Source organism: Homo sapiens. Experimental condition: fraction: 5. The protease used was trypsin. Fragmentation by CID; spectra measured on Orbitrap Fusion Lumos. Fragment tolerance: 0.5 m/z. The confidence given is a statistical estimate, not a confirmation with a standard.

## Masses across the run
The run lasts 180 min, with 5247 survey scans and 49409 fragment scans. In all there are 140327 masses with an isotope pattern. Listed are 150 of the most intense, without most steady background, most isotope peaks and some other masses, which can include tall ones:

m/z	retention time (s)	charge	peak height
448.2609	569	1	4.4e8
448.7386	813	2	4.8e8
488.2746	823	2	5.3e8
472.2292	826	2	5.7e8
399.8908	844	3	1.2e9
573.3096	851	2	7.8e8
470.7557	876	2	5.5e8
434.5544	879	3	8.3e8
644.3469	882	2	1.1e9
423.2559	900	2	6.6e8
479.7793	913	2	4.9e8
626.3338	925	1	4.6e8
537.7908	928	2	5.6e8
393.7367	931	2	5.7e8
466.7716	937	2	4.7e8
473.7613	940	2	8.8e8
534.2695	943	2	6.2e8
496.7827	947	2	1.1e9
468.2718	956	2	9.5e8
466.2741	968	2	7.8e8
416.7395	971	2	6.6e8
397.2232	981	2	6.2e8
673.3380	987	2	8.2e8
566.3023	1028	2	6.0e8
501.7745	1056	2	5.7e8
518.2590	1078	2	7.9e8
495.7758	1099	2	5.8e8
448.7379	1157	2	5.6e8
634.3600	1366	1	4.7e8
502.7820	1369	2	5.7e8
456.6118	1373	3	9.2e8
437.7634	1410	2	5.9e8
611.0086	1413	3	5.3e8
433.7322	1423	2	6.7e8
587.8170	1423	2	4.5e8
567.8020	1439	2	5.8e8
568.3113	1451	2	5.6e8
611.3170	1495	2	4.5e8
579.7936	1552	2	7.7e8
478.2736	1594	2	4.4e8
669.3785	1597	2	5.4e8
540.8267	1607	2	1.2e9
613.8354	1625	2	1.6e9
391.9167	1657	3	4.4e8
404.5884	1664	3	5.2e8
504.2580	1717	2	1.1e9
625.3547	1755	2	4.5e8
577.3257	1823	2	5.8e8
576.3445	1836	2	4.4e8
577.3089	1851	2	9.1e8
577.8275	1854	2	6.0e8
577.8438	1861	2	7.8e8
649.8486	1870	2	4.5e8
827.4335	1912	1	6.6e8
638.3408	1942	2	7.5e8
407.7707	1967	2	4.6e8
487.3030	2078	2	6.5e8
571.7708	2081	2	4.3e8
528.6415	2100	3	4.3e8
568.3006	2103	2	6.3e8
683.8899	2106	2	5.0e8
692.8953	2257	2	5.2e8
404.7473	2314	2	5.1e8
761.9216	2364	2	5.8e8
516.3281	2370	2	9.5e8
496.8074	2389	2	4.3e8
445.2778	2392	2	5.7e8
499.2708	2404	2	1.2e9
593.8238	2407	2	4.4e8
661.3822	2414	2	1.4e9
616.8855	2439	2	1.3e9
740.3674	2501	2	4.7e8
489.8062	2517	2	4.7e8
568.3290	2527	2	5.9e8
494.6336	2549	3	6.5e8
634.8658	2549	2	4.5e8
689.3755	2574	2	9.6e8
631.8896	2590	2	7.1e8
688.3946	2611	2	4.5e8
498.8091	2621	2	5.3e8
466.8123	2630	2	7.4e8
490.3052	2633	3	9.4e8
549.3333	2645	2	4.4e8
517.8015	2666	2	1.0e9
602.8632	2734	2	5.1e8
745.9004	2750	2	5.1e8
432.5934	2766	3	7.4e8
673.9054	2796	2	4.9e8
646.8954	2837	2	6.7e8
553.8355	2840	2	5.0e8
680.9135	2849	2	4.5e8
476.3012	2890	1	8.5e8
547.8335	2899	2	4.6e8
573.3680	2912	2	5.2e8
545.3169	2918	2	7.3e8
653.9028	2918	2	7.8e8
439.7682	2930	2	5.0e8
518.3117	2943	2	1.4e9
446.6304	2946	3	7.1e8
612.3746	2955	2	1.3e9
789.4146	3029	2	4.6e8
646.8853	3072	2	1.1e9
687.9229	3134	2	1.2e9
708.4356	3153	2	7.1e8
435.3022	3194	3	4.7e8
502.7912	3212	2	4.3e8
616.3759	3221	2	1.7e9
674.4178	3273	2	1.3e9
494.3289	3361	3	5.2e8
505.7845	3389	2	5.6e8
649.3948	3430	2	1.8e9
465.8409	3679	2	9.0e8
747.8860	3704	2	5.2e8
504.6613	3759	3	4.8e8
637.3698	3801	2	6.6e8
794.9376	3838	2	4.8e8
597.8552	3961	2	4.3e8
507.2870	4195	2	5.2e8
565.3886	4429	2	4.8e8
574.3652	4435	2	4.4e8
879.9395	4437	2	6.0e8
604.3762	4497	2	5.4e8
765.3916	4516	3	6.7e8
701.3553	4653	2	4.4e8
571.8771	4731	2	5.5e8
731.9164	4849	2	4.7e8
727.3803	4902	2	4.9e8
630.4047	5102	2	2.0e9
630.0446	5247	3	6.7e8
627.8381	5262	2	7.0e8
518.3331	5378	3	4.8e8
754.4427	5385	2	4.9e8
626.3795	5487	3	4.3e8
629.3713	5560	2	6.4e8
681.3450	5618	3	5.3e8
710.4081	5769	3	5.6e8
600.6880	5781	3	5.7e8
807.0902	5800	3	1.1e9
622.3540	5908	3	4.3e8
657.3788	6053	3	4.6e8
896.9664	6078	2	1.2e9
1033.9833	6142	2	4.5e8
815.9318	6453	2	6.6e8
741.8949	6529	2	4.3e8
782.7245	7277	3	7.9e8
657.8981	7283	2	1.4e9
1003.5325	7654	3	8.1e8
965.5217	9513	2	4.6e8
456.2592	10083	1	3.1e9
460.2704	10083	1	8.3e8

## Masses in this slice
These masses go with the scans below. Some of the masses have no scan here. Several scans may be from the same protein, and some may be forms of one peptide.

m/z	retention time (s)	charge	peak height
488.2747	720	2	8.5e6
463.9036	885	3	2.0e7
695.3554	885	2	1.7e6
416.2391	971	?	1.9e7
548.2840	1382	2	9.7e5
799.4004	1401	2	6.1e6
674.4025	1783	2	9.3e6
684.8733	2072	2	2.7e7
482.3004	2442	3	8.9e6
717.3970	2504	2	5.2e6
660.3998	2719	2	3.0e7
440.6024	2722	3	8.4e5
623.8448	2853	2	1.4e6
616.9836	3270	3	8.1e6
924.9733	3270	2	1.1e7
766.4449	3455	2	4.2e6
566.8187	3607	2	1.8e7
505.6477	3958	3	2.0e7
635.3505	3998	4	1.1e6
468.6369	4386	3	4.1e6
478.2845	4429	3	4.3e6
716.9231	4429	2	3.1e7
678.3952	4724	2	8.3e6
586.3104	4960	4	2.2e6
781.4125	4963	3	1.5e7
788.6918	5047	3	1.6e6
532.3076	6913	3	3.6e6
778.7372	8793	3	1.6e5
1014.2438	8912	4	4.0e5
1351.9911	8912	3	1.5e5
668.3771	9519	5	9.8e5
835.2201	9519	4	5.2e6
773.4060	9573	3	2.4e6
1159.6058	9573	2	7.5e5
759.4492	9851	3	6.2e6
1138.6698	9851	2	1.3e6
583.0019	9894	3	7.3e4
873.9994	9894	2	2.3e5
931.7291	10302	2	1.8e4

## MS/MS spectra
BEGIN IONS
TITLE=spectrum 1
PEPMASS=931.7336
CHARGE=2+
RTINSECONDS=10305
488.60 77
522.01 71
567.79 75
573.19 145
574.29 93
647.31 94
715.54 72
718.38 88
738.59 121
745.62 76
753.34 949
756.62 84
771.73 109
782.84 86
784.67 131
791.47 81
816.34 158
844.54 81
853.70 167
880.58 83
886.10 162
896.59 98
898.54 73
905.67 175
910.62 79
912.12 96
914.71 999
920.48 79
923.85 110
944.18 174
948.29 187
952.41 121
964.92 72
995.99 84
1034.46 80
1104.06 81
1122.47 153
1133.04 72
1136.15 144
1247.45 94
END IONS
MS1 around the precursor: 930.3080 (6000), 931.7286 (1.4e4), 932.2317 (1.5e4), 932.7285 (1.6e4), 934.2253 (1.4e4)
Proposed sequence: unassigned

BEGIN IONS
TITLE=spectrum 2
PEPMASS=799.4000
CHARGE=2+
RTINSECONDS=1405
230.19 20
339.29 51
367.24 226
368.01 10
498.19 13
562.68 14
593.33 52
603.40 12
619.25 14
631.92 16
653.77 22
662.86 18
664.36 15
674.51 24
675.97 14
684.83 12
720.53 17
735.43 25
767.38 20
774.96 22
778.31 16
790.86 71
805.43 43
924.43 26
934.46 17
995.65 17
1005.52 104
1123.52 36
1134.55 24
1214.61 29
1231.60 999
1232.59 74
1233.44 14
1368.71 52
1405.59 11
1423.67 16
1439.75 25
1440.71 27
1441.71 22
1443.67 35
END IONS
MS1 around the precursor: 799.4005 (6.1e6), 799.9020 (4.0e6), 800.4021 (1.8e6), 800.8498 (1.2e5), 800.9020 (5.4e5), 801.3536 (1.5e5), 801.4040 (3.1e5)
Proposed sequence: [+229.1629]-HPEAEMAQNSVR (99%)
Interpreted peaks: 339.29 [a1]; 367.24 [b1]; 593.33 [b3]; 603.40 [y5]; 664.36 [b4]; 674.51 [y6]; 805.43 [y7]; 924.43 [b6]; 1005.52 [y9]; 1123.52 [b8]; 1134.55 [y10]; 1214.61 [y11-NH3]; 1231.60 [y11]; 1232.59 [y11+i]; 1423.67 [b11]

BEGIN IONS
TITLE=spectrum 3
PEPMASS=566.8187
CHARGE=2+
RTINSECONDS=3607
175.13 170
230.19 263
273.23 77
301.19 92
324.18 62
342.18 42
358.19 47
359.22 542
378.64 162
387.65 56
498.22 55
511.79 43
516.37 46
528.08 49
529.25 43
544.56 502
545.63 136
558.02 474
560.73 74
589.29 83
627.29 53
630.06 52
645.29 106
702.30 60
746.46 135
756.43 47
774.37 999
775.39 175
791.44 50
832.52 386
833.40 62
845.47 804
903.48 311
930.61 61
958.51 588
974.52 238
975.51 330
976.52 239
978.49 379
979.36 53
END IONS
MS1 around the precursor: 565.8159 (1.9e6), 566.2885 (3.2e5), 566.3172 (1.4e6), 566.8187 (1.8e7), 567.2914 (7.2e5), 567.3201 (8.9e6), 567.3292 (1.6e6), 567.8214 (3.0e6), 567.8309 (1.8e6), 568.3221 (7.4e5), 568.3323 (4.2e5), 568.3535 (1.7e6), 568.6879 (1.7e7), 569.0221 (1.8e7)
Proposed sequence: [+229.1629]-AGWTEALR (99%)
Interpreted peaks: 175.13 [y1]; 273.23 [a1]; 301.19 [b1]; 342.18 [y3-NH3]; 358.19 [b2]; 359.22 [y3]; 516.37 [a3]; 558.02 [p-H2O²⁺]; 589.29 [y5]; 627.29 [b4-H2O]; 645.29 [b4]; 746.46 [a5]; 756.43 [b5-H2O]; 774.37 [b5]; 775.39 [y6]; 832.52 [y7]; 833.40 [y7+i]; 845.47 [b6]; 958.51 [b7]

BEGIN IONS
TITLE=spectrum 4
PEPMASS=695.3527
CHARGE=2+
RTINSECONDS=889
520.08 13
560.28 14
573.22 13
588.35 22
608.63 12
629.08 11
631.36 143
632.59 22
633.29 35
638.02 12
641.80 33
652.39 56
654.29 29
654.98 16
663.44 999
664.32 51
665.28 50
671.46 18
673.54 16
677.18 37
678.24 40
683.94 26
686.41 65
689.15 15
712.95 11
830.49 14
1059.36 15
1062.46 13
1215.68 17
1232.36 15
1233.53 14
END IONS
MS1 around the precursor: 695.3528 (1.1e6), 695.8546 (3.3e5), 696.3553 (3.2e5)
Proposed sequence: [+229.1629]-TIEEQM[+15.9949]THR (90%)
Interpreted peaks: 686.41 [p-H2O²⁺]

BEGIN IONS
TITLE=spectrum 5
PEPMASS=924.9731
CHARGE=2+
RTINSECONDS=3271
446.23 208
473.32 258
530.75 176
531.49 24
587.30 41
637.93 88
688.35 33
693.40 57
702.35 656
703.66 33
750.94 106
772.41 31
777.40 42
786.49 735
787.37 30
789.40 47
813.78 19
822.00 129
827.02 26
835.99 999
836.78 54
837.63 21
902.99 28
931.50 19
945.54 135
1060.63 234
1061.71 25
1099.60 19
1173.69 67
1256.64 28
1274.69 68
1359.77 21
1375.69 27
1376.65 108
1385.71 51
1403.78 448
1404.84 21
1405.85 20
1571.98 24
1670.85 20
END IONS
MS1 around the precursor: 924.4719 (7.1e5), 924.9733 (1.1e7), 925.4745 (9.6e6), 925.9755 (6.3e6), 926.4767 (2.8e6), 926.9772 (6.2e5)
Proposed sequence: [+229.1629]-AGDK[+229.1629]DDITEPAVC[+57.0215] (99%)
Interpreted peaks: 446.23 [y4]; 473.32 [b3]; 530.75 [b6²⁺]; 637.93 [b8²⁺]; 702.35 [b9²⁺]; 750.94 [b10²⁺]; 786.49 [b11²⁺]; 789.40 [y7]; 835.99 [b12²⁺]; 945.54 [b5]; 1060.63 [b6]; 1061.71 [b6+i]; 1173.69 [b7]; 1256.64 [b8-H2O]; 1274.69 [b8]; 1359.77 [y10-NH3]; 1375.69 [a9]; 1376.65 [y10]; 1385.71 [b9-H2O]; 1403.78 [b9]; 1404.84 [b9+i]; 1571.98 [b11]; 1670.85 [b12]

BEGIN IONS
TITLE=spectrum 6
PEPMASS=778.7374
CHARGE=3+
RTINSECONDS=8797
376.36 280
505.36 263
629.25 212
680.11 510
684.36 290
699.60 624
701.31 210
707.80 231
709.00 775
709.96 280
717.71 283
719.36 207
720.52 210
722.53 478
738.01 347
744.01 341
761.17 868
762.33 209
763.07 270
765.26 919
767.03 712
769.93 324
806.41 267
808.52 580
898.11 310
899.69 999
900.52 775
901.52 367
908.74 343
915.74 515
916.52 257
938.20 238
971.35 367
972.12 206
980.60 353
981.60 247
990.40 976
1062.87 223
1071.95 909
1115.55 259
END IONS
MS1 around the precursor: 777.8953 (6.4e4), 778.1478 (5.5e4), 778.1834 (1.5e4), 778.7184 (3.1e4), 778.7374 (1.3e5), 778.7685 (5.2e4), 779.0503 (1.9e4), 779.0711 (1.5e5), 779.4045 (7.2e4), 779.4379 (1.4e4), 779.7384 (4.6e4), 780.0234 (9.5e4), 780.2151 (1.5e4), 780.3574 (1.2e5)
Proposed sequence: [+229.1629]-LLEVSEPLM[+15.9949]TGISSLYYSS (60%)
Interpreted peaks: 629.25 [b9²⁺]; 680.11 [b10²⁺]; 684.36 [b4]; 699.60 [b11-H2O²⁺]; 701.31 [y6-H2O]; 719.36 [y6]; 765.26 [b12²⁺]; 806.41 [y7]; 808.52 [b13²⁺]; 899.69 [b15-H2O²⁺]; 908.74 [b15²⁺]; 990.40 [b16²⁺]; 1071.95 [b17²⁺]; 1115.55 [b18²⁺]

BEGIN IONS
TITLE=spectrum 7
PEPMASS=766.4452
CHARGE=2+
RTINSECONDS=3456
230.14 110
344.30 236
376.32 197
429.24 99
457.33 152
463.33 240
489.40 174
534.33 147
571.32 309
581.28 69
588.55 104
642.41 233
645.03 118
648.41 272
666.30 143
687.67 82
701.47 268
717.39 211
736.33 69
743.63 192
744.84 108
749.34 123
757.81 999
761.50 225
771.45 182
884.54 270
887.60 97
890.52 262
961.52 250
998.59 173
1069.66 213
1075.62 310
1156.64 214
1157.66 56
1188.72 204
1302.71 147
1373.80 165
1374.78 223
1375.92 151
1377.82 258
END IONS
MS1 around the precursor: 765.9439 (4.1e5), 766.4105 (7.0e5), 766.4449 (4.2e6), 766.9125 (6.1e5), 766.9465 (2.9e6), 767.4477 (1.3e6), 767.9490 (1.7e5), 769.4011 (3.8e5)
Proposed sequence: [+229.1629]-NLNAELNASK[+229.1629] (99%)
Interpreted peaks: 344.30 [b1]; 376.32 [y1]; 429.24 [a2]; 457.33 [b2]; 463.33 [y2]; 534.33 [y3]; 571.32 [b3]; 642.41 [b4]; 648.41 [y4]; 757.81 [p-H2O²⁺]; 761.50 [y5]; 771.45 [b5]; 884.54 [b6]; 890.52 [y6]; 961.52 [y7]; 998.59 [b7]; 1069.66 [b8]; 1075.62 [y8]; 1156.64 [b9]; 1157.66 [b9+i]; 1188.72 [y9]

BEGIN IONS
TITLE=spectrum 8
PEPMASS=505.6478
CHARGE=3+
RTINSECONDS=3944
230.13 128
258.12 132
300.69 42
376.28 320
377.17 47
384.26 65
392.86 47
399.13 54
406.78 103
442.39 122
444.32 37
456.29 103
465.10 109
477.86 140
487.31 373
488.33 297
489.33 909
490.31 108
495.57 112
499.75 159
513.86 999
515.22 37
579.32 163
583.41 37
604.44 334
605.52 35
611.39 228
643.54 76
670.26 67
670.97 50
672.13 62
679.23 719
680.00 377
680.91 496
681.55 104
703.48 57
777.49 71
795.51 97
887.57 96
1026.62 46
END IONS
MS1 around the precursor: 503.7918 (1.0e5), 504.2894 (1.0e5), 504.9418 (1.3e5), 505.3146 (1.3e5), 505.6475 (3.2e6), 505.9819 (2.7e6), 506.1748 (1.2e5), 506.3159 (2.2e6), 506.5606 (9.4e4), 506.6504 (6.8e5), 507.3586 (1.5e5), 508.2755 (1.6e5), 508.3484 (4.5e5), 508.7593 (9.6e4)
Proposed sequence: [+229.1629]-ERLPSVDLK[+229.1629] (99%)
Interpreted peaks: 258.12 [b2²⁺]; 376.28 [y1]; 377.17 [y1+i]; 406.78 [b5²⁺]; 444.32 [y6²⁺]; 456.29 [b6²⁺]; 487.31 [a2]; 489.33 [y2]; 490.31 [y2+i]; 499.75 [p-H2O³⁺]; 513.86 [b7²⁺]; 515.22 [b2]; 579.32 [y8²⁺]; 604.44 [y3]; 605.52 [y3+i]; 611.39 [b3-NH3]; 703.48 [y4]; 795.51 [b5-NH3]; 887.57 [y6]; 1026.62 [b7]

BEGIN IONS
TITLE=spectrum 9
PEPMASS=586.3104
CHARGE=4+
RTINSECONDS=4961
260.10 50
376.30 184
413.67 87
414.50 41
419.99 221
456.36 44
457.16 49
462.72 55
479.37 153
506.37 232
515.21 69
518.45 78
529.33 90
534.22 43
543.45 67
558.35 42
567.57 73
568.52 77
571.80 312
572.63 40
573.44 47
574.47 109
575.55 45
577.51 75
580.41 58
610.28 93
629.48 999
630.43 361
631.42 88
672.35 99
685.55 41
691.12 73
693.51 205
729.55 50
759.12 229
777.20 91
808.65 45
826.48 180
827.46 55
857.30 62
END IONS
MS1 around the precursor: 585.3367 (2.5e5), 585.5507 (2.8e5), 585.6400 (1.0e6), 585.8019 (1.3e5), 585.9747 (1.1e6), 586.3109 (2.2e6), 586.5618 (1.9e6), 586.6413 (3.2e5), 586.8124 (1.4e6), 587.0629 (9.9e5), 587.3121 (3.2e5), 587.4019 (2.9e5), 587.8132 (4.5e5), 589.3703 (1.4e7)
Proposed sequence: [+229.1629]-DLATPVMQPC[+57.0215]TALDSHK[+229.1629] (99%)
Interpreted peaks: 376.30 [y1]; 419.99 [y9³⁺]; 479.37 [b7²⁺]; 506.37 [y11³⁺]; 529.33 [b3]; 543.45 [b8²⁺]; 571.80 [y13³⁺]; 629.48 [y9²⁺]; 693.51 [y10²⁺]; 759.12 [y11²⁺]; 826.48 [b6]; 827.46 [b6+i]

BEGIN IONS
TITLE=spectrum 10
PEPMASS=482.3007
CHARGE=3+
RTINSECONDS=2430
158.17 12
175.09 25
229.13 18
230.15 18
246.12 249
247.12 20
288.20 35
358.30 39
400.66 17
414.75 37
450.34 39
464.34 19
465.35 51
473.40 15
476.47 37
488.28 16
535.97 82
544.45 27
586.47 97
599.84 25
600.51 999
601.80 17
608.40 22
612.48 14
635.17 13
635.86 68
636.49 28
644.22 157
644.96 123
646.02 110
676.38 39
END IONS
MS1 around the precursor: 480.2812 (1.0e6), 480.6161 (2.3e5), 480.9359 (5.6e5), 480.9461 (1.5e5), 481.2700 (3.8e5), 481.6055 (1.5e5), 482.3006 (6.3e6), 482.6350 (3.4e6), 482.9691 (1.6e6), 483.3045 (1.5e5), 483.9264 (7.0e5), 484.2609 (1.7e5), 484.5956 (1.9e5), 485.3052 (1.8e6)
Proposed sequence: [+229.1629]-QK[+229.1629]IELEAR (99%)
Interpreted peaks: 175.09 [y1]; 246.12 [y2]; 414.75 [b3²⁺]; 476.47 [p-H2O³⁺]; 488.28 [y4]; 535.97 [b5²⁺]; 544.45 [y7²⁺]; 600.51 [b6²⁺]; 635.86 [b7²⁺]

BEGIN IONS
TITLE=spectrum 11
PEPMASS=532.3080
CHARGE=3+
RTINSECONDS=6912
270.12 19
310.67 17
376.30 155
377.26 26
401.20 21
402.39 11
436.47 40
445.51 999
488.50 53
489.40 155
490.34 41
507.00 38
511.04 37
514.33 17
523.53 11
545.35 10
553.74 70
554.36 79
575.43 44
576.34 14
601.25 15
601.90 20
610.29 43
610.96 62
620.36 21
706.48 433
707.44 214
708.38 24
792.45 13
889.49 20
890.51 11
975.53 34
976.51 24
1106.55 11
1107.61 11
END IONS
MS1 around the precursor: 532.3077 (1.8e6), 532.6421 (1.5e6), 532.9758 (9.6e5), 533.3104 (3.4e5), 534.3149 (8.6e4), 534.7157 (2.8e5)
Proposed sequence: [+229.1629]-M[+15.9949]LESALTDIK[+229.1629] (95%)
Interpreted peaks: 376.30 [y1]; 377.26 [b1]; 436.47 [y6-H2O²⁺]; 445.51 [y6²⁺]; 489.40 [y2]; 490.34 [b2]; 706.48 [b4]; 707.44 [b4+i]; 889.49 [y6]; 890.51 [b6]; 1106.55 [b8]

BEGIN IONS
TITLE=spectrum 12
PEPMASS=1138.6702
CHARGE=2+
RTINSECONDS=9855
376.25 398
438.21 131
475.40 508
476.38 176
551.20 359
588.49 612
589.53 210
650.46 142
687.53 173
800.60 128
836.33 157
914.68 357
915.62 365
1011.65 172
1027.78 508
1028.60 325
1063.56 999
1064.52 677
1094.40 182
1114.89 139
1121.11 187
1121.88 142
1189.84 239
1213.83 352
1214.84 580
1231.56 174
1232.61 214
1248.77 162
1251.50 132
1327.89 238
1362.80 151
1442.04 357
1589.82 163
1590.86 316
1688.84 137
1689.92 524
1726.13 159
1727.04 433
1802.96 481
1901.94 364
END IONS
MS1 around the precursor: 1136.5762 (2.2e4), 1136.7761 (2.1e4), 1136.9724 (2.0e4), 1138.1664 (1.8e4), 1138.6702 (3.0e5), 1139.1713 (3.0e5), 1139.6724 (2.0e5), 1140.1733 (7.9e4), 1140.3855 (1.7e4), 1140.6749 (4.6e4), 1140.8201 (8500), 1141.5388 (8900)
Proposed sequence: [+229.1629]-GC[+47.9847]IVDANLSVLNLVIVK[+229.1629] (85%)
Interpreted peaks: 376.25 [y1]; 438.21 [b2]; 475.40 [y2]; 476.38 [y2+i]; 551.20 [b3]; 588.49 [y3]; 589.53 [y3+i]; 650.46 [b4]; 687.53 [y4]; 800.60 [y5]; 836.33 [b6]; 914.68 [y6]; 1027.78 [y7]; 1028.60 [y7+i]; 1063.56 [b8]; 1064.52 [b8+i]; 1213.83 [y9]; 1231.56 [b10-H2O]; 1232.61 [b10-NH3]; 1362.80 [b11]; 1589.82 [b13]; 1688.84 [b14]; 1726.13 [y14]

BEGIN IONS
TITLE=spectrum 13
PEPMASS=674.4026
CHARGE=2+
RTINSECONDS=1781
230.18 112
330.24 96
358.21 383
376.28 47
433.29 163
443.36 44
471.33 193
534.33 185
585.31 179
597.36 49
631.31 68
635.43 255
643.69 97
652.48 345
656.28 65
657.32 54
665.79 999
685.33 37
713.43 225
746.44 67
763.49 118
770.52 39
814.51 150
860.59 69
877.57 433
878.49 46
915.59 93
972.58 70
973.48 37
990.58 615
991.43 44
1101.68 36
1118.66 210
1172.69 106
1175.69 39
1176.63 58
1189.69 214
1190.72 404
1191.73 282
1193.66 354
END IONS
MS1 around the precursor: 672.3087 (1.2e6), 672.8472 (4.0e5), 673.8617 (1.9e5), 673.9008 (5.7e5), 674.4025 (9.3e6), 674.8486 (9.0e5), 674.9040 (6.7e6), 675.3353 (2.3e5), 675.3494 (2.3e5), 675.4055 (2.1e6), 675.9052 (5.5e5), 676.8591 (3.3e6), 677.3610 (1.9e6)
Proposed sequence: [+229.1629]-QLNQTTGK[+229.1629] (99%)
Interpreted peaks: 330.24 [a1]; 358.21 [b1]; 376.28 [y1]; 433.29 [y2]; 443.36 [a2]; 471.33 [b2]; 534.33 [y3]; 585.31 [b3]; 635.43 [y4]; 665.79 [p-H2O²⁺]; 713.43 [b4]; 746.44 [y5-NH3]; 763.49 [y5]; 814.51 [b5]; 860.59 [y6-NH3]; 877.57 [y6]; 878.49 [y6+i]; 915.59 [b6]; 990.58 [y7]; 991.43 [y7+i]

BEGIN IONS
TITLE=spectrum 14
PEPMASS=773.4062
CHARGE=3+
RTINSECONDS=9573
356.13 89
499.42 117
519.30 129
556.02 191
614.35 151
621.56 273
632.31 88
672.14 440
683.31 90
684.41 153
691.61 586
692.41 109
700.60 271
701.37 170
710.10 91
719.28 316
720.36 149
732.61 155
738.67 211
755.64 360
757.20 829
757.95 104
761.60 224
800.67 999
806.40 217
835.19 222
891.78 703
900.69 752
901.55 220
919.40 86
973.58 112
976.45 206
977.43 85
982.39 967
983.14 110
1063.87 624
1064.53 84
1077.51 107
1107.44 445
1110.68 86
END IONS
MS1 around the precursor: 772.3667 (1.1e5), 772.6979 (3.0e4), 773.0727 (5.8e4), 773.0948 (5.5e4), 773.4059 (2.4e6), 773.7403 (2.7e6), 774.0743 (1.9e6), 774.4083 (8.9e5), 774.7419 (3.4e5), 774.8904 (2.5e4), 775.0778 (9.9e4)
Proposed sequence: [+229.1629]-LLEVSEPLMTGISSLYYSS (99%)
Interpreted peaks: 356.13 [y3]; 499.42 [b7²⁺]; 519.30 [y4]; 556.02 [b8²⁺]; 614.35 [y5-H2O]; 621.56 [b9²⁺]; 632.31 [y5]; 672.14 [b10²⁺]; 684.41 [b4]; 691.61 [b11-H2O²⁺]; 700.60 [b11²⁺]; 719.28 [y6]; 720.36 [y6+i]; 757.20 [b12²⁺]; 800.67 [b13²⁺]; 806.40 [y7]; 835.19 [b14-H2O²⁺]; 891.78 [b15-H2O²⁺]; 900.69 [b15²⁺]; 919.40 [y8]; 976.45 [y9]; 977.43 [y9+i]; 982.39 [b16²⁺]; 1063.87 [b17²⁺]; 1077.51 [y10]; 1107.44 [b18²⁺]; 1110.68 [b8]

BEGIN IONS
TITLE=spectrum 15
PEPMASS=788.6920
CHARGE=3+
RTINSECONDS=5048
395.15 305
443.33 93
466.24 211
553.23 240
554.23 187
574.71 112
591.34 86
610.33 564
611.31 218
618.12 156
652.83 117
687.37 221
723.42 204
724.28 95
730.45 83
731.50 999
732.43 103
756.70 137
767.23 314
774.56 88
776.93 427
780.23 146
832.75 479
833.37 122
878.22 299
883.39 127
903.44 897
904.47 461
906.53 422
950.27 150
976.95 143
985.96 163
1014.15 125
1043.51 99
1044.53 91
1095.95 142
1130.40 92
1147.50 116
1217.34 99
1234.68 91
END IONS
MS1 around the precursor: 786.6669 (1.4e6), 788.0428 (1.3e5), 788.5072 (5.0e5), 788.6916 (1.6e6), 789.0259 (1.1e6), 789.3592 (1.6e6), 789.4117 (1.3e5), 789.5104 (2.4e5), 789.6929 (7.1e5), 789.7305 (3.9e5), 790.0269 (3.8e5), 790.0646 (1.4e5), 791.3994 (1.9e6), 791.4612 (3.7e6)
Proposed sequence: [+229.1629]-C[+57.0215]PSLSEPFSSC[+57.0215]C[+57.0215]IGSAGYR (99%)
Interpreted peaks: 395.15 [y3]; 466.24 [y4]; 553.23 [y5]; 610.33 [y6]; 611.31 [y6+i]; 618.12 [b9²⁺]; 687.37 [b4]; 723.42 [y7]; 724.28 [y7+i]; 731.50 [y13²⁺]; 878.22 [b13²⁺]; 883.39 [y8]; 903.44 [b6]; 904.47 [b6+i]; 906.53 [b14²⁺]; 950.27 [b15²⁺]; 1014.15 [b17²⁺]; 1043.51 [y9]; 1095.95 [b18²⁺]; 1130.40 [y10]; 1147.50 [b8]; 1234.68 [b9]

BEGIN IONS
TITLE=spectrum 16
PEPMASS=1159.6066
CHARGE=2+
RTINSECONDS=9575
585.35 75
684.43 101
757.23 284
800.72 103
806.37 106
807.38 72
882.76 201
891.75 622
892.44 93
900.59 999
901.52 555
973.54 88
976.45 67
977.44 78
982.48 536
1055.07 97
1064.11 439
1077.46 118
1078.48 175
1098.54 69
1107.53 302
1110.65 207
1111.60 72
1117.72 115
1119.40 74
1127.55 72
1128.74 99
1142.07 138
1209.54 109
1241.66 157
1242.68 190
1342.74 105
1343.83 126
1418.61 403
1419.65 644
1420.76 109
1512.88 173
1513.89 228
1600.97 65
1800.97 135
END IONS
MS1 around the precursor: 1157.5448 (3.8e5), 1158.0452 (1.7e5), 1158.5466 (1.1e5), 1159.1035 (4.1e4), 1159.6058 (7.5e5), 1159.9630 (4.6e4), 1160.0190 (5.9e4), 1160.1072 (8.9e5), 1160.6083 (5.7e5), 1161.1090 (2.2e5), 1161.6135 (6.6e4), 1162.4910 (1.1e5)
The same neutral mass as scan 14, at another charge and at about the same time. Recurring here: that scan's b4, b8, y7, y9 and y10.
Proposed sequence: [+229.1629]-LLEVSEPLMTGISSLYYSS (90%)
Interpreted peaks: 585.35 [b3]; 684.43 [b4]; 806.37 [y7]; 807.38 [y7+i]; 900.59 [b6]; 901.52 [b6+i]; 976.45 [y9]; 1077.46 [y10]; 1110.65 [b8]; 1111.60 [b8+i]; 1241.66 [b9]; 1342.74 [b10]; 1418.61 [y13]; 1512.88 [b12]

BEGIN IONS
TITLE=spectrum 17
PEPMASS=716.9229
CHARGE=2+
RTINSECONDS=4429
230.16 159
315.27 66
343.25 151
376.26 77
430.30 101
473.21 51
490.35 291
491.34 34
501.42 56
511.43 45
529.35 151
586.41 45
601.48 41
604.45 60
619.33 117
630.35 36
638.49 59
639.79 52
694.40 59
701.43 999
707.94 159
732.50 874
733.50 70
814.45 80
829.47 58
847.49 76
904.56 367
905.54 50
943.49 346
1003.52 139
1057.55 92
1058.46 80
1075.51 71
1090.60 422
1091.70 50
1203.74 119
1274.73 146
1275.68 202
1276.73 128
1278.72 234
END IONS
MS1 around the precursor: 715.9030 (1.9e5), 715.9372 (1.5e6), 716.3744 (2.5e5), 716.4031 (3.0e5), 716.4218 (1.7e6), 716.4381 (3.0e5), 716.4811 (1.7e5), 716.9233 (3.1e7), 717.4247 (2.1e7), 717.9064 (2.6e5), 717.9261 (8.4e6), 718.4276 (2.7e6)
Proposed sequence: [+229.1629]-LSVGDIENK[+229.1629] (99%)
Interpreted peaks: 315.27 [a1]; 343.25 [b1]; 376.26 [y1]; 430.30 [b2]; 473.21 [y2-NH3]; 490.35 [y2]; 491.34 [y2+i]; 501.42 [a3]; 511.43 [b3-H2O]; 529.35 [b3]; 586.41 [b4]; 601.48 [y3-H2O]; 619.33 [y3]; 701.43 [b5]; 707.94 [p-H2O²⁺]; 732.50 [y4]; 733.50 [y4+i]; 814.45 [b6]; 829.47 [y5-H2O]; 847.49 [y5]; 904.56 [y6]; 905.54 [y6+i]; 943.49 [b7]; 1003.52 [y7]; 1057.55 [b8]; 1090.60 [y8]; 1091.70 [y8+i]

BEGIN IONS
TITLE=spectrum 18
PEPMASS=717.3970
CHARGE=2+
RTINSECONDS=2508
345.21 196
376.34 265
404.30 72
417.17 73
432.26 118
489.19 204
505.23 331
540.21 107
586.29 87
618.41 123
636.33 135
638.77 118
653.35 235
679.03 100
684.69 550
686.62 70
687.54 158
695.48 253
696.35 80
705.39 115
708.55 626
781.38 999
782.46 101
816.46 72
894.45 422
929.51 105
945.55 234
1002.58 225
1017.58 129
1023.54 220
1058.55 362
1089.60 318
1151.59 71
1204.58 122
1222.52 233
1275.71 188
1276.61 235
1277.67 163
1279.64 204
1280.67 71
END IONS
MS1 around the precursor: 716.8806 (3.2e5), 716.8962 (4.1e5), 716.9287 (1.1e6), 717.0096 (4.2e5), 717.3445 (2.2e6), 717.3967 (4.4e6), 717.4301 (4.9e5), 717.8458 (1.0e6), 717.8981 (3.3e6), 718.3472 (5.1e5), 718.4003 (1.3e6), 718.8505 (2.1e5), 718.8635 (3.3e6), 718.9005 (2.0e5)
Proposed sequence: [+229.1629]-DSGPETLEK[+229.1629] (99%)
Interpreted peaks: 345.21 [b1]; 376.34 [y1]; 404.30 [a2]; 432.26 [b2]; 489.19 [b3]; 505.23 [y2]; 586.29 [b4]; 618.41 [y3]; 708.55 [p-H2O²⁺]; 816.46 [b6]; 929.51 [b7]; 945.55 [y6]; 1002.58 [y7]; 1058.55 [b8]; 1089.60 [y8]

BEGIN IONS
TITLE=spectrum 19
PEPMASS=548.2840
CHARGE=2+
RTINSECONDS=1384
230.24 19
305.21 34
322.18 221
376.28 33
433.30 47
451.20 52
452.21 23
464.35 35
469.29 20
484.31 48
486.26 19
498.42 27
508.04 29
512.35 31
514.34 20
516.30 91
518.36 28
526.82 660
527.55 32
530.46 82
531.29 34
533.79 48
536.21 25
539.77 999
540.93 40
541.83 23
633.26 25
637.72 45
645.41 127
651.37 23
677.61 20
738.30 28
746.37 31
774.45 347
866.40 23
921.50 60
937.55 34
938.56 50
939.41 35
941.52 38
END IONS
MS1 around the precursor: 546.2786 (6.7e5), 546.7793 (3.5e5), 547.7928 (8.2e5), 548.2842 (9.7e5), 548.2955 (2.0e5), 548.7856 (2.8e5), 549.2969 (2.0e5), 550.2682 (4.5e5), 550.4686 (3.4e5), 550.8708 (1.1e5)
Proposed sequence: [+229.1629]-QSAEEFR (99%)
Interpreted peaks: 305.21 [y2-NH3]; 322.18 [y2]; 433.30 [y3-H2O]; 451.20 [y3]; 498.42 [b3-H2O]; 516.30 [b3]; 539.77 [p-H2O²⁺]; 633.26 [y5-H2O]; 645.41 [b4]; 651.37 [y5]; 738.30 [y6]; 746.37 [a5]; 774.45 [b5]; 921.50 [b6]

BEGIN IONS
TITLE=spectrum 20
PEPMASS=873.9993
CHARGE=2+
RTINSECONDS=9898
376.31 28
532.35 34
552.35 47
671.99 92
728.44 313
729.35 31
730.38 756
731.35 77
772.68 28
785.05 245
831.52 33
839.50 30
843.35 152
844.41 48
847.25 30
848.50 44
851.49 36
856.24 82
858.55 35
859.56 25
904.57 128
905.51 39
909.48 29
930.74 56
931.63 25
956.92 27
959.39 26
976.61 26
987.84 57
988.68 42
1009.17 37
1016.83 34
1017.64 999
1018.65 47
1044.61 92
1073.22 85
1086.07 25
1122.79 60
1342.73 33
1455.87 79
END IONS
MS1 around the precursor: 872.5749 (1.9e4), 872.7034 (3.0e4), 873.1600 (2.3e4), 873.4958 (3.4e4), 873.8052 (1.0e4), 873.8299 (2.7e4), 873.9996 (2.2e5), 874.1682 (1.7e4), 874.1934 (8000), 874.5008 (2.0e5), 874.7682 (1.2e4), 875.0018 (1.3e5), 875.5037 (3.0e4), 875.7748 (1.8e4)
Proposed sequence: [+229.1629]-EFITALIPEVILC[+57.0215] (90%)
Interpreted peaks: 730.38 [y6]; 731.35 [y6+i]; 843.35 [y7]; 844.41 [y7+i]; 904.57 [b6]; 905.51 [b6+i]; 1017.64 [b7]; 1018.65 [b7+i]; 1342.73 [b10]; 1455.87 [b11]

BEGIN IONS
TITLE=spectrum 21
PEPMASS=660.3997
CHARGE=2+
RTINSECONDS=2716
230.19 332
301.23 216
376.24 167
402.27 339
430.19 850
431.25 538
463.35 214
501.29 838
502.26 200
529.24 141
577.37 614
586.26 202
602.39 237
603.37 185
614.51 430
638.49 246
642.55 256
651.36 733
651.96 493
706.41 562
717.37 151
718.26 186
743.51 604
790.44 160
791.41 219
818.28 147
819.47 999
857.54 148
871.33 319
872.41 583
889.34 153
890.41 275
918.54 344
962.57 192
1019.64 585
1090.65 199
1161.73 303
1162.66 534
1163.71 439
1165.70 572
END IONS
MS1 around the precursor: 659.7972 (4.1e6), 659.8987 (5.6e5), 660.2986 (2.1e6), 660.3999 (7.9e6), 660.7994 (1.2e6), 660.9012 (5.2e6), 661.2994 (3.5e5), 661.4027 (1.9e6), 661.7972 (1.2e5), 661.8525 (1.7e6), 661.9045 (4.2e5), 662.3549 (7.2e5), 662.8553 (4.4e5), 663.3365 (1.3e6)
Proposed sequence: [+229.1629]-ATVLENSK[+229.1629] (99%)
Interpreted peaks: 301.23 [b1]; 376.24 [y1]; 402.27 [b2]; 463.35 [y2]; 501.29 [b3]; 502.26 [b3+i]; 577.37 [y3]; 614.51 [b4]; 651.36 [p-H2O²⁺]; 706.41 [y4]; 743.51 [b5]; 819.47 [y5]; 857.54 [b6]; 918.54 [y6]; 1019.64 [y7]

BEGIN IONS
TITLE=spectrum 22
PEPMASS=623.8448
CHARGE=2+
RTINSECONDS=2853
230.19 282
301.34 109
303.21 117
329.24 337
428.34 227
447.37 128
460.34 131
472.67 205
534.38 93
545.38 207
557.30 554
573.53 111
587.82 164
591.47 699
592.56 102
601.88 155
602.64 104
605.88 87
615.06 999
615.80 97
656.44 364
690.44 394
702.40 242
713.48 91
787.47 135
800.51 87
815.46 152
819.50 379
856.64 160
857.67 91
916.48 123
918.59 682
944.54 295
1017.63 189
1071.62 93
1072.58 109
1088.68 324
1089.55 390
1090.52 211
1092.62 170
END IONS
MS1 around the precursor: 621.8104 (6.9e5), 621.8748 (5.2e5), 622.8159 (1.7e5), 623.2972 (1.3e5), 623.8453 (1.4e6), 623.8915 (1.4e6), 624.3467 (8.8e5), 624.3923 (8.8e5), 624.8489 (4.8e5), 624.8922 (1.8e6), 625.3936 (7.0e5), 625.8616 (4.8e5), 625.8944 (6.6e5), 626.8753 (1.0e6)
Proposed sequence: [+229.1629]-TELEIEGAR (99%)
Interpreted peaks: 303.21 [y3 or a1]; 460.34 [b2]; 545.38 [a3 or y5]; 615.06 [p-H2O²⁺]; 702.40 [b4]; 787.47 [y7]; 815.46 [b5]; 916.48 [y8]; 944.54 [b6]; 1072.58 [b8]

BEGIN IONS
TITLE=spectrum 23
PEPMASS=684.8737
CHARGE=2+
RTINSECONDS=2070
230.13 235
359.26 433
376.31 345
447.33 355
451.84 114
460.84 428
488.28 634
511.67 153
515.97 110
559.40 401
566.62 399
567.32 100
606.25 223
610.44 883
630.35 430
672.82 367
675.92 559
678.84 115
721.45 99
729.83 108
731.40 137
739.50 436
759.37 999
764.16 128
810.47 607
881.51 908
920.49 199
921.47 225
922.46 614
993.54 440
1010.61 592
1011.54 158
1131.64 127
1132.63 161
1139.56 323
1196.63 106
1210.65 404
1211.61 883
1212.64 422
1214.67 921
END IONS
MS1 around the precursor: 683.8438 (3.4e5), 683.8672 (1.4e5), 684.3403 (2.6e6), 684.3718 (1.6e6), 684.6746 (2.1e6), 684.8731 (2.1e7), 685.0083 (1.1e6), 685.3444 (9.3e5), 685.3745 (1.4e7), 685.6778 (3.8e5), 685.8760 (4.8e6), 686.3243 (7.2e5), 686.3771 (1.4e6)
Proposed sequence: [+229.1629]-EEAAEYAK[+229.1629] (99%)
Interpreted peaks: 359.26 [b1]; 376.31 [y1]; 447.33 [y2]; 488.28 [b2]; 559.40 [b3]; 610.44 [y3]; 630.35 [b4]; 675.92 [p-H2O²⁺]; 721.45 [y4-H2O]; 731.40 [a5]; 739.50 [y4]; 759.37 [b5]; 810.47 [y5]; 881.51 [y6]; 922.46 [b6]; 993.54 [b7]; 1010.61 [y7]; 1011.54 [y7+i]

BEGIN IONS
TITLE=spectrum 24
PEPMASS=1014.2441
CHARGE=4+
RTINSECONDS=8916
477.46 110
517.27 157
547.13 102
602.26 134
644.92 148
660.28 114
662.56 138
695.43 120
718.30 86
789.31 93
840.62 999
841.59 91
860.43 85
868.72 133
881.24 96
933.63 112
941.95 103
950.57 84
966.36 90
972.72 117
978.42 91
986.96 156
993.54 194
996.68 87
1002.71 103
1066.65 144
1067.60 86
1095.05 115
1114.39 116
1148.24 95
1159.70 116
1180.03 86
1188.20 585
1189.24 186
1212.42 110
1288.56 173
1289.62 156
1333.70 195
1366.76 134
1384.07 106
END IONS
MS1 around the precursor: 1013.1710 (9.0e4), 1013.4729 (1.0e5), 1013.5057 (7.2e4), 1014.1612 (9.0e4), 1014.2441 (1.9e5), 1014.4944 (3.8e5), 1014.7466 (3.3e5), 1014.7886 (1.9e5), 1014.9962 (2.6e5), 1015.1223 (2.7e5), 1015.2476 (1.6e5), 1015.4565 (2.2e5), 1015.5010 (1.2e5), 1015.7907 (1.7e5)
Proposed sequence: [+229.1629]-VSTPPELLQEDQLGEDELAELETPMEAAELDEQR (90%)
Interpreted peaks: 477.46 [b7²⁺]; 517.27 [b3]; 547.13 [y4]; 644.92 [y11²⁺]; 660.28 [y5]; 695.43 [y12²⁺]; 789.31 [y6]; 840.62 [b13²⁺ or b6]; 860.43 [y7]; 933.63 [b15²⁺]; 1066.65 [b8]; 1067.60 [b8+i]; 1095.05 [y19²⁺]; 1159.70 [y20²⁺]; 1188.20 [y21²⁺]; 1212.42 [b20²⁺]; 1288.56 [y11]; 1289.62 [y11+i]

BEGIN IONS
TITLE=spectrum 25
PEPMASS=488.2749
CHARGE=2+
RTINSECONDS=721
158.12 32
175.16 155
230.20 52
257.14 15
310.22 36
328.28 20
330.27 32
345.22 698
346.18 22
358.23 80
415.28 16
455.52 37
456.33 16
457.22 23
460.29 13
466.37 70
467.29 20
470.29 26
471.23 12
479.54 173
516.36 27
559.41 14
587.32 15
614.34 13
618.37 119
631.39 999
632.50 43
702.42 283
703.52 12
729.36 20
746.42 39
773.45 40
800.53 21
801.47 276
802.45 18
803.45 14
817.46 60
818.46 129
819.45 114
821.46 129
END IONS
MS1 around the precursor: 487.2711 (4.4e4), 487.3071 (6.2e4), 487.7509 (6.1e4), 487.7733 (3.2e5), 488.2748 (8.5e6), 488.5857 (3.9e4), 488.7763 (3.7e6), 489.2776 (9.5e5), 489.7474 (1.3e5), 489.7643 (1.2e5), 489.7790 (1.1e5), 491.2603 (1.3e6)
Proposed sequence: [+229.1629]-QGTDAVR (99%)
Interpreted peaks: 158.12 [y1-NH3]; 175.16 [y1]; 330.27 [a1]; 345.22 [y3]; 358.23 [b1]; 415.28 [b2]; 479.54 [p-H2O²⁺]; 516.36 [b3]; 618.37 [y6]; 631.39 [b4]; 632.50 [b4+i]; 702.42 [b5]; 703.52 [b5+i]; 773.45 [a6]; 801.47 [b6]; 802.45 [b6+i]

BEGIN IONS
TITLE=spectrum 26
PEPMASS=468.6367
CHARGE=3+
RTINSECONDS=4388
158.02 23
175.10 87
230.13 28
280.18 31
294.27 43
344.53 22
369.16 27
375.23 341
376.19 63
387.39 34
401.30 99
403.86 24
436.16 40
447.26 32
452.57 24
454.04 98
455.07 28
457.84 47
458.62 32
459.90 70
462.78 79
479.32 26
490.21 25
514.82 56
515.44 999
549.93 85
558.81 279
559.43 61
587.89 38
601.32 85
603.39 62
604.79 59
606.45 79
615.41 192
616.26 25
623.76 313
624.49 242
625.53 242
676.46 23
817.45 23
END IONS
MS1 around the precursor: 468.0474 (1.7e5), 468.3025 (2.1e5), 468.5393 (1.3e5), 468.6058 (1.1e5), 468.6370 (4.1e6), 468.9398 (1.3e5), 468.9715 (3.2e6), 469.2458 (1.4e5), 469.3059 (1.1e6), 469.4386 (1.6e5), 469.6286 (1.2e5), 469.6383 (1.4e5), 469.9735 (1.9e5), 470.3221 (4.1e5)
Proposed sequence: [+229.1629]-K[+229.1629]TLLDSLR (99%)
Interpreted peaks: 175.10 [y1]; 375.23 [y3]; 376.19 [y3+i]; 401.30 [b3²⁺]; 457.84 [b4²⁺]; 490.21 [y4]; 515.44 [b5²⁺]; 549.93 [b6-H2O²⁺]; 558.81 [b6²⁺]; 603.39 [y5]; 615.41 [b7²⁺]; 817.45 [y7]

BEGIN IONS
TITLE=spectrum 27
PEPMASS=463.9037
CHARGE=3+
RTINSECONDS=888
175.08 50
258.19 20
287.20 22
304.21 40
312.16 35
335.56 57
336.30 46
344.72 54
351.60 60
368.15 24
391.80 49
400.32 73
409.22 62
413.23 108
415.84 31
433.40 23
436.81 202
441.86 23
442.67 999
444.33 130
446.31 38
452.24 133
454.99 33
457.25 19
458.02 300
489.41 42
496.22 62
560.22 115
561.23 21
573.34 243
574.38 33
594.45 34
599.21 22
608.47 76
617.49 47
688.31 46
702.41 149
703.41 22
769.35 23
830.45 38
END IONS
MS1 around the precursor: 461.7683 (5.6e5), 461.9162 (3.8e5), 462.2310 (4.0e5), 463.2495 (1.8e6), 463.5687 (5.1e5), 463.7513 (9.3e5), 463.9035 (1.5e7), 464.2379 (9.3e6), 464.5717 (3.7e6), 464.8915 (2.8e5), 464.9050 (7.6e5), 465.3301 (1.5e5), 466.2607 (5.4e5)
Proposed sequence: [+229.1629]-TIEEQM[+15.9949]THR (99%)
Interpreted peaks: 175.08 [y1]; 312.16 [y2]; 344.72 [y5²⁺]; 409.22 [y6²⁺]; 413.23 [y3]; 415.84 [b5²⁺]; 444.33 [b2]; 458.02 [p-H2O³⁺]; 489.41 [b6²⁺]; 560.22 [y4]; 561.23 [y4+i]; 573.34 [b3]; 574.38 [b3+i]; 608.47 [b8²⁺]; 688.31 [y5]; 702.41 [b4]; 703.41 [b4+i]; 830.45 [b5]

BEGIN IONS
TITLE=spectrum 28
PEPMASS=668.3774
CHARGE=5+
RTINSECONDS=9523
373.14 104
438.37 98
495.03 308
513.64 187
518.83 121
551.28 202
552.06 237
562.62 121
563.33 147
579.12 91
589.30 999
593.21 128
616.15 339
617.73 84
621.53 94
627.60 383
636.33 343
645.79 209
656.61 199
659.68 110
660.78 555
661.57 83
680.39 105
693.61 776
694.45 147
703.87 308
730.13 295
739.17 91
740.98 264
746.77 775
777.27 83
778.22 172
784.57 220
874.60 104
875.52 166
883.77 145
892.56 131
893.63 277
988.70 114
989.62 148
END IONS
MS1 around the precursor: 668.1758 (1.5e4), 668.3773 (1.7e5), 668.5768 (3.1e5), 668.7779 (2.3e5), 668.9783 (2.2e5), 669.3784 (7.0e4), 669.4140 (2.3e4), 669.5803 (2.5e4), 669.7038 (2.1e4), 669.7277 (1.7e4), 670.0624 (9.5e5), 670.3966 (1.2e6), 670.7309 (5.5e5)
Proposed sequence: [+229.1629]-IIGFGSALLEEVDPNPANFVGAGIIHTK[+229.1629] (99%)
Interpreted peaks: 513.64 [b3 or y8²⁺]; 563.33 [y9²⁺]; 589.30 [y15³⁺]; 616.15 [b10²⁺]; 627.60 [y16³⁺]; 660.78 [b4 or y17³⁺]; 693.61 [y11²⁺]; 703.87 [y18³⁺]; 746.77 [y19³⁺]; 784.57 [y20³⁺]; 988.70 [b8]

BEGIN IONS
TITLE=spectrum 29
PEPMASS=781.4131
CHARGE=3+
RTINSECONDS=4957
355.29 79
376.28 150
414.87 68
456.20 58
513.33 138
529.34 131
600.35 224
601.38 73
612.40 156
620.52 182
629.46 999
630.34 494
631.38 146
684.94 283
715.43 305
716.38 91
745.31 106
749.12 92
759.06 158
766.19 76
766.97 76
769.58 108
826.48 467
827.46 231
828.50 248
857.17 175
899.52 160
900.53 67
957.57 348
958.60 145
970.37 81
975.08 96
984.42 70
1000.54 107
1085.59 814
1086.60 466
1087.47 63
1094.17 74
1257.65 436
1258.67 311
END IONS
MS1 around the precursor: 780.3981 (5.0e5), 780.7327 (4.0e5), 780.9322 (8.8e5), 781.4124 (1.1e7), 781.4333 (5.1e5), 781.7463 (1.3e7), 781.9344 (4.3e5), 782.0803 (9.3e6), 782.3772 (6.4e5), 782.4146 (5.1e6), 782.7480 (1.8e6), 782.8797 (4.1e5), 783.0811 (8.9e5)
Same neutral mass as scan 9, at another charge and at about the same time. Shared peaks include scan 9's b3, b6, y1, y9²⁺ and y11²⁺.
Proposed sequence: [+229.1629]-DLATPVMQPC[+57.0215]TALDSHK[+229.1629] (99%)
Interpreted peaks: 376.28 [y1]; 414.87 [y5²⁺]; 513.33 [y2]; 529.34 [b3]; 600.35 [y3]; 601.38 [y3+i]; 612.40 [b4-H2O]; 620.52 [y9-H2O²⁺]; 629.46 [y9²⁺]; 715.43 [y4]; 716.38 [y4+i]; 749.12 [b12-H2O²⁺]; 759.06 [y11²⁺]; 826.48 [b6]; 827.46 [b6+i]; 828.50 [y5]; 857.17 [y13²⁺]; 899.52 [y6]; 900.53 [y6+i]; 957.57 [b7]; 958.60 [b7+i]; 975.08 [b16-H2O²⁺]; 984.42 [b16²⁺]; 1000.54 [y7]; 1085.59 [b8]; 1086.60 [b8+i]; 1257.65 [y9]; 1258.67 [y9+i]

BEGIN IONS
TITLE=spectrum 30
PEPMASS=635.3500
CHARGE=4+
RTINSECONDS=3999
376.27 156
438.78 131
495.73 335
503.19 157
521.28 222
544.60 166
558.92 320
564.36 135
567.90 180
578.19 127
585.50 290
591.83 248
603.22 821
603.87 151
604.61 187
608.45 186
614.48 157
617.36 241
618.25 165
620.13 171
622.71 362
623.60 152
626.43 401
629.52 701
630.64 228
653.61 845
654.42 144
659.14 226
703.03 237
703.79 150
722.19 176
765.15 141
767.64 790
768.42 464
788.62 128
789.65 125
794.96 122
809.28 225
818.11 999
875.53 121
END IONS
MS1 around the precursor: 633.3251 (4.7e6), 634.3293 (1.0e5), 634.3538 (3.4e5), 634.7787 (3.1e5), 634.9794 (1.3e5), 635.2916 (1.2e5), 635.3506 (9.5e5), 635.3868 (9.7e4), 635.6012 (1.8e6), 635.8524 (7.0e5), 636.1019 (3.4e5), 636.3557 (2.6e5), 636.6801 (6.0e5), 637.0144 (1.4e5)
Proposed sequence: [+229.1629]-QYDMHTEVTTLK[+229.1629]QEK[+229.1629] (99%)
Interpreted peaks: 376.27 [y1]; 495.73 [y4²⁺]; 503.19 [b6²⁺ or b2-H2O]; 521.28 [b2]; 558.92 [b7-H2O²⁺]; 567.90 [b7²⁺]; 603.22 [y6²⁺]; 608.45 [b8-H2O²⁺ or a3]; 617.36 [b8²⁺]; 653.61 [y7²⁺]; 703.03 [y8²⁺]; 767.64 [y9²⁺]; 818.11 [y10²⁺]

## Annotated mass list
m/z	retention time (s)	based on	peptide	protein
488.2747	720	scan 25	[+229.1629]-QGTDAVR	OSTF1
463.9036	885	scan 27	[+229.1629]-TIEEQM[+15.9949]THR	DST
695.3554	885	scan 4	[+229.1629]-TIEEQM[+15.9949]THR	DST
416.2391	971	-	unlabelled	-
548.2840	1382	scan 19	[+229.1629]-QSAEEFR	DST
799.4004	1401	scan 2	[+229.1629]-HPEAEMAQNSVR	JUP
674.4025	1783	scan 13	[+229.1629]-QLNQTTGK[+229.1629]	DST
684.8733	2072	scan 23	[+229.1629]-EEAAEYAK[+229.1629]	RPS6
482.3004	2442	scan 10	[+229.1629]-QK[+229.1629]IELEAR	DST
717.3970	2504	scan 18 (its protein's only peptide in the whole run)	[+229.1629]-DSGPETLEK[+229.1629]	JMY (rests on one peptide)
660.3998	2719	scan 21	[+229.1629]-ATVLENSK[+229.1629]	DST
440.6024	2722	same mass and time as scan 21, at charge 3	[+229.1629]-ATVLENSK[+229.1629]	DST
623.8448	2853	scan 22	[+229.1629]-TELEIEGAR	PARP9
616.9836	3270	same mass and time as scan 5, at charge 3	[+229.1629]-AGDK[+229.1629]DDITEPAVC[+57.0215]	JUP
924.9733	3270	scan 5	[+229.1629]-AGDK[+229.1629]DDITEPAVC[+57.0215]	JUP
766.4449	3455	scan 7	[+229.1629]-NLNAELNASK[+229.1629]	DST
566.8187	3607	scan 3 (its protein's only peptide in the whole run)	[+229.1629]-AGWTEALR	YRDC (rests on one peptide)
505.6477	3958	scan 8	[+229.1629]-ERLPSVDLK[+229.1629]	SLC20A1
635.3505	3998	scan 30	[+229.1629]-QYDMHTEVTTLK[+229.1629]QEK[+229.1629]	DST
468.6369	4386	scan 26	[+229.1629]-K[+229.1629]TLLDSLR	RRP12
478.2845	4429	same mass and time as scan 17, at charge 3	[+229.1629]-LSVGDIENK[+229.1629]	SLC20A1
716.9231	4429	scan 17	[+229.1629]-LSVGDIENK[+229.1629]	SLC20A1
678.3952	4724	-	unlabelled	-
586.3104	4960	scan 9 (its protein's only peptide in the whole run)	[+229.1629]-DLATPVMQPC[+57.0215]TALDSHK[+229.1629]	TXLNG (rests on one peptide)
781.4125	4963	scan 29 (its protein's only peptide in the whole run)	[+229.1629]-DLATPVMQPC[+57.0215]TALDSHK[+229.1629]	TXLNG (rests on one peptide)
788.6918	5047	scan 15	[+229.1629]-C[+57.0215]PSLSEPFSSC[+57.0215]C[+57.0215]IGSAGYR	NBEAL2
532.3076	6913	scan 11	[+229.1629]-M[+15.9949]LESALTDIK[+229.1629]	NBEAL2
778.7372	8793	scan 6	[+229.1629]-LLEVSEPLM[+15.9949]TGISSLYYSS (uncertain)	DST, if the peptide is right
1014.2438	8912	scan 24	[+229.1629]-VSTPPELLQEDQLGEDELAELETPMEAAELDEQR	NBEAL2
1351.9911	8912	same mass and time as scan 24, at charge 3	[+229.1629]-VSTPPELLQEDQLGEDELAELETPMEAAELDEQR	NBEAL2
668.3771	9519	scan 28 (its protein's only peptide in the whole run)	[+229.1629]-IIGFGSALLEEVDPNPANFVGAGIIHTK[+229.1629]	AP2A2 (rests on one peptide)
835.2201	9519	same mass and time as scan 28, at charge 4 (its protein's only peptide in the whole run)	[+229.1629]-IIGFGSALLEEVDPNPANFVGAGIIHTK[+229.1629]	AP2A2 (rests on one peptide)
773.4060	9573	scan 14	[+229.1629]-LLEVSEPLMTGISSLYYSS	DST
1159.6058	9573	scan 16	[+229.1629]-LLEVSEPLMTGISSLYYSS	DST
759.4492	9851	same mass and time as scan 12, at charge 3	[+229.1629]-GC[+47.9847]IVDANLSVLNLVIVK[+229.1629]	RPS6
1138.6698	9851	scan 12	[+229.1629]-GC[+47.9847]IVDANLSVLNLVIVK[+229.1629]	RPS6
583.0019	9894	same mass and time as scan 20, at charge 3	[+229.1629]-EFITALIPEVILC[+57.0215]	RRP12
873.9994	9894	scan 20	[+229.1629]-EFITALIPEVILC[+57.0215]	RRP12
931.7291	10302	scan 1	unlabelled	-

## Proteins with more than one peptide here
- Scans 2 and 5: 2 peptides of Junction plakoglobin (JUP, P14923). These scans cover residues 445-457 and 466-477 of its 745 residues.
- Scans 4, 7, 10, 13, 14, 16, 19, 21, 27 and 30: 8 peptides of Isoform 3 of Dystonin (DST, Q03001-3). These scans cover residues 1128-1135, 1313-1320, 1444-1451, 1683-1692, 1727-1735, 1749-1755, 2022-2036 and 2631-2649 of its 2649 residues. Scan 6 may belong here too.
- Scans 8 and 17: 2 peptides of Sodium-dependent phosphate transporter 1 (SLC20A1, Q8WUM9). These scans cover residues 287-295 and 331-339 of its 679 residues.
- Scans 11, 15 and 24: 3 peptides of Neurobeachin-like protein 2 (NBEAL2, Q6ZNJ1). These scans cover residues 712-730, 1500-1509 and 1884-1917 of its 2754 residues.
- Scans 12 and 23: 2 peptides of Small ribosomal subunit protein eS6 (RPS6, P62753). These scans cover residues 99-115 and 204-211 of its 249 residues.
- Scans 20 and 26: 2 peptides of RRP12-like protein (RRP12, Q5JTH9). These scans cover residues 819-826 and 853-865 of its 1297 residues.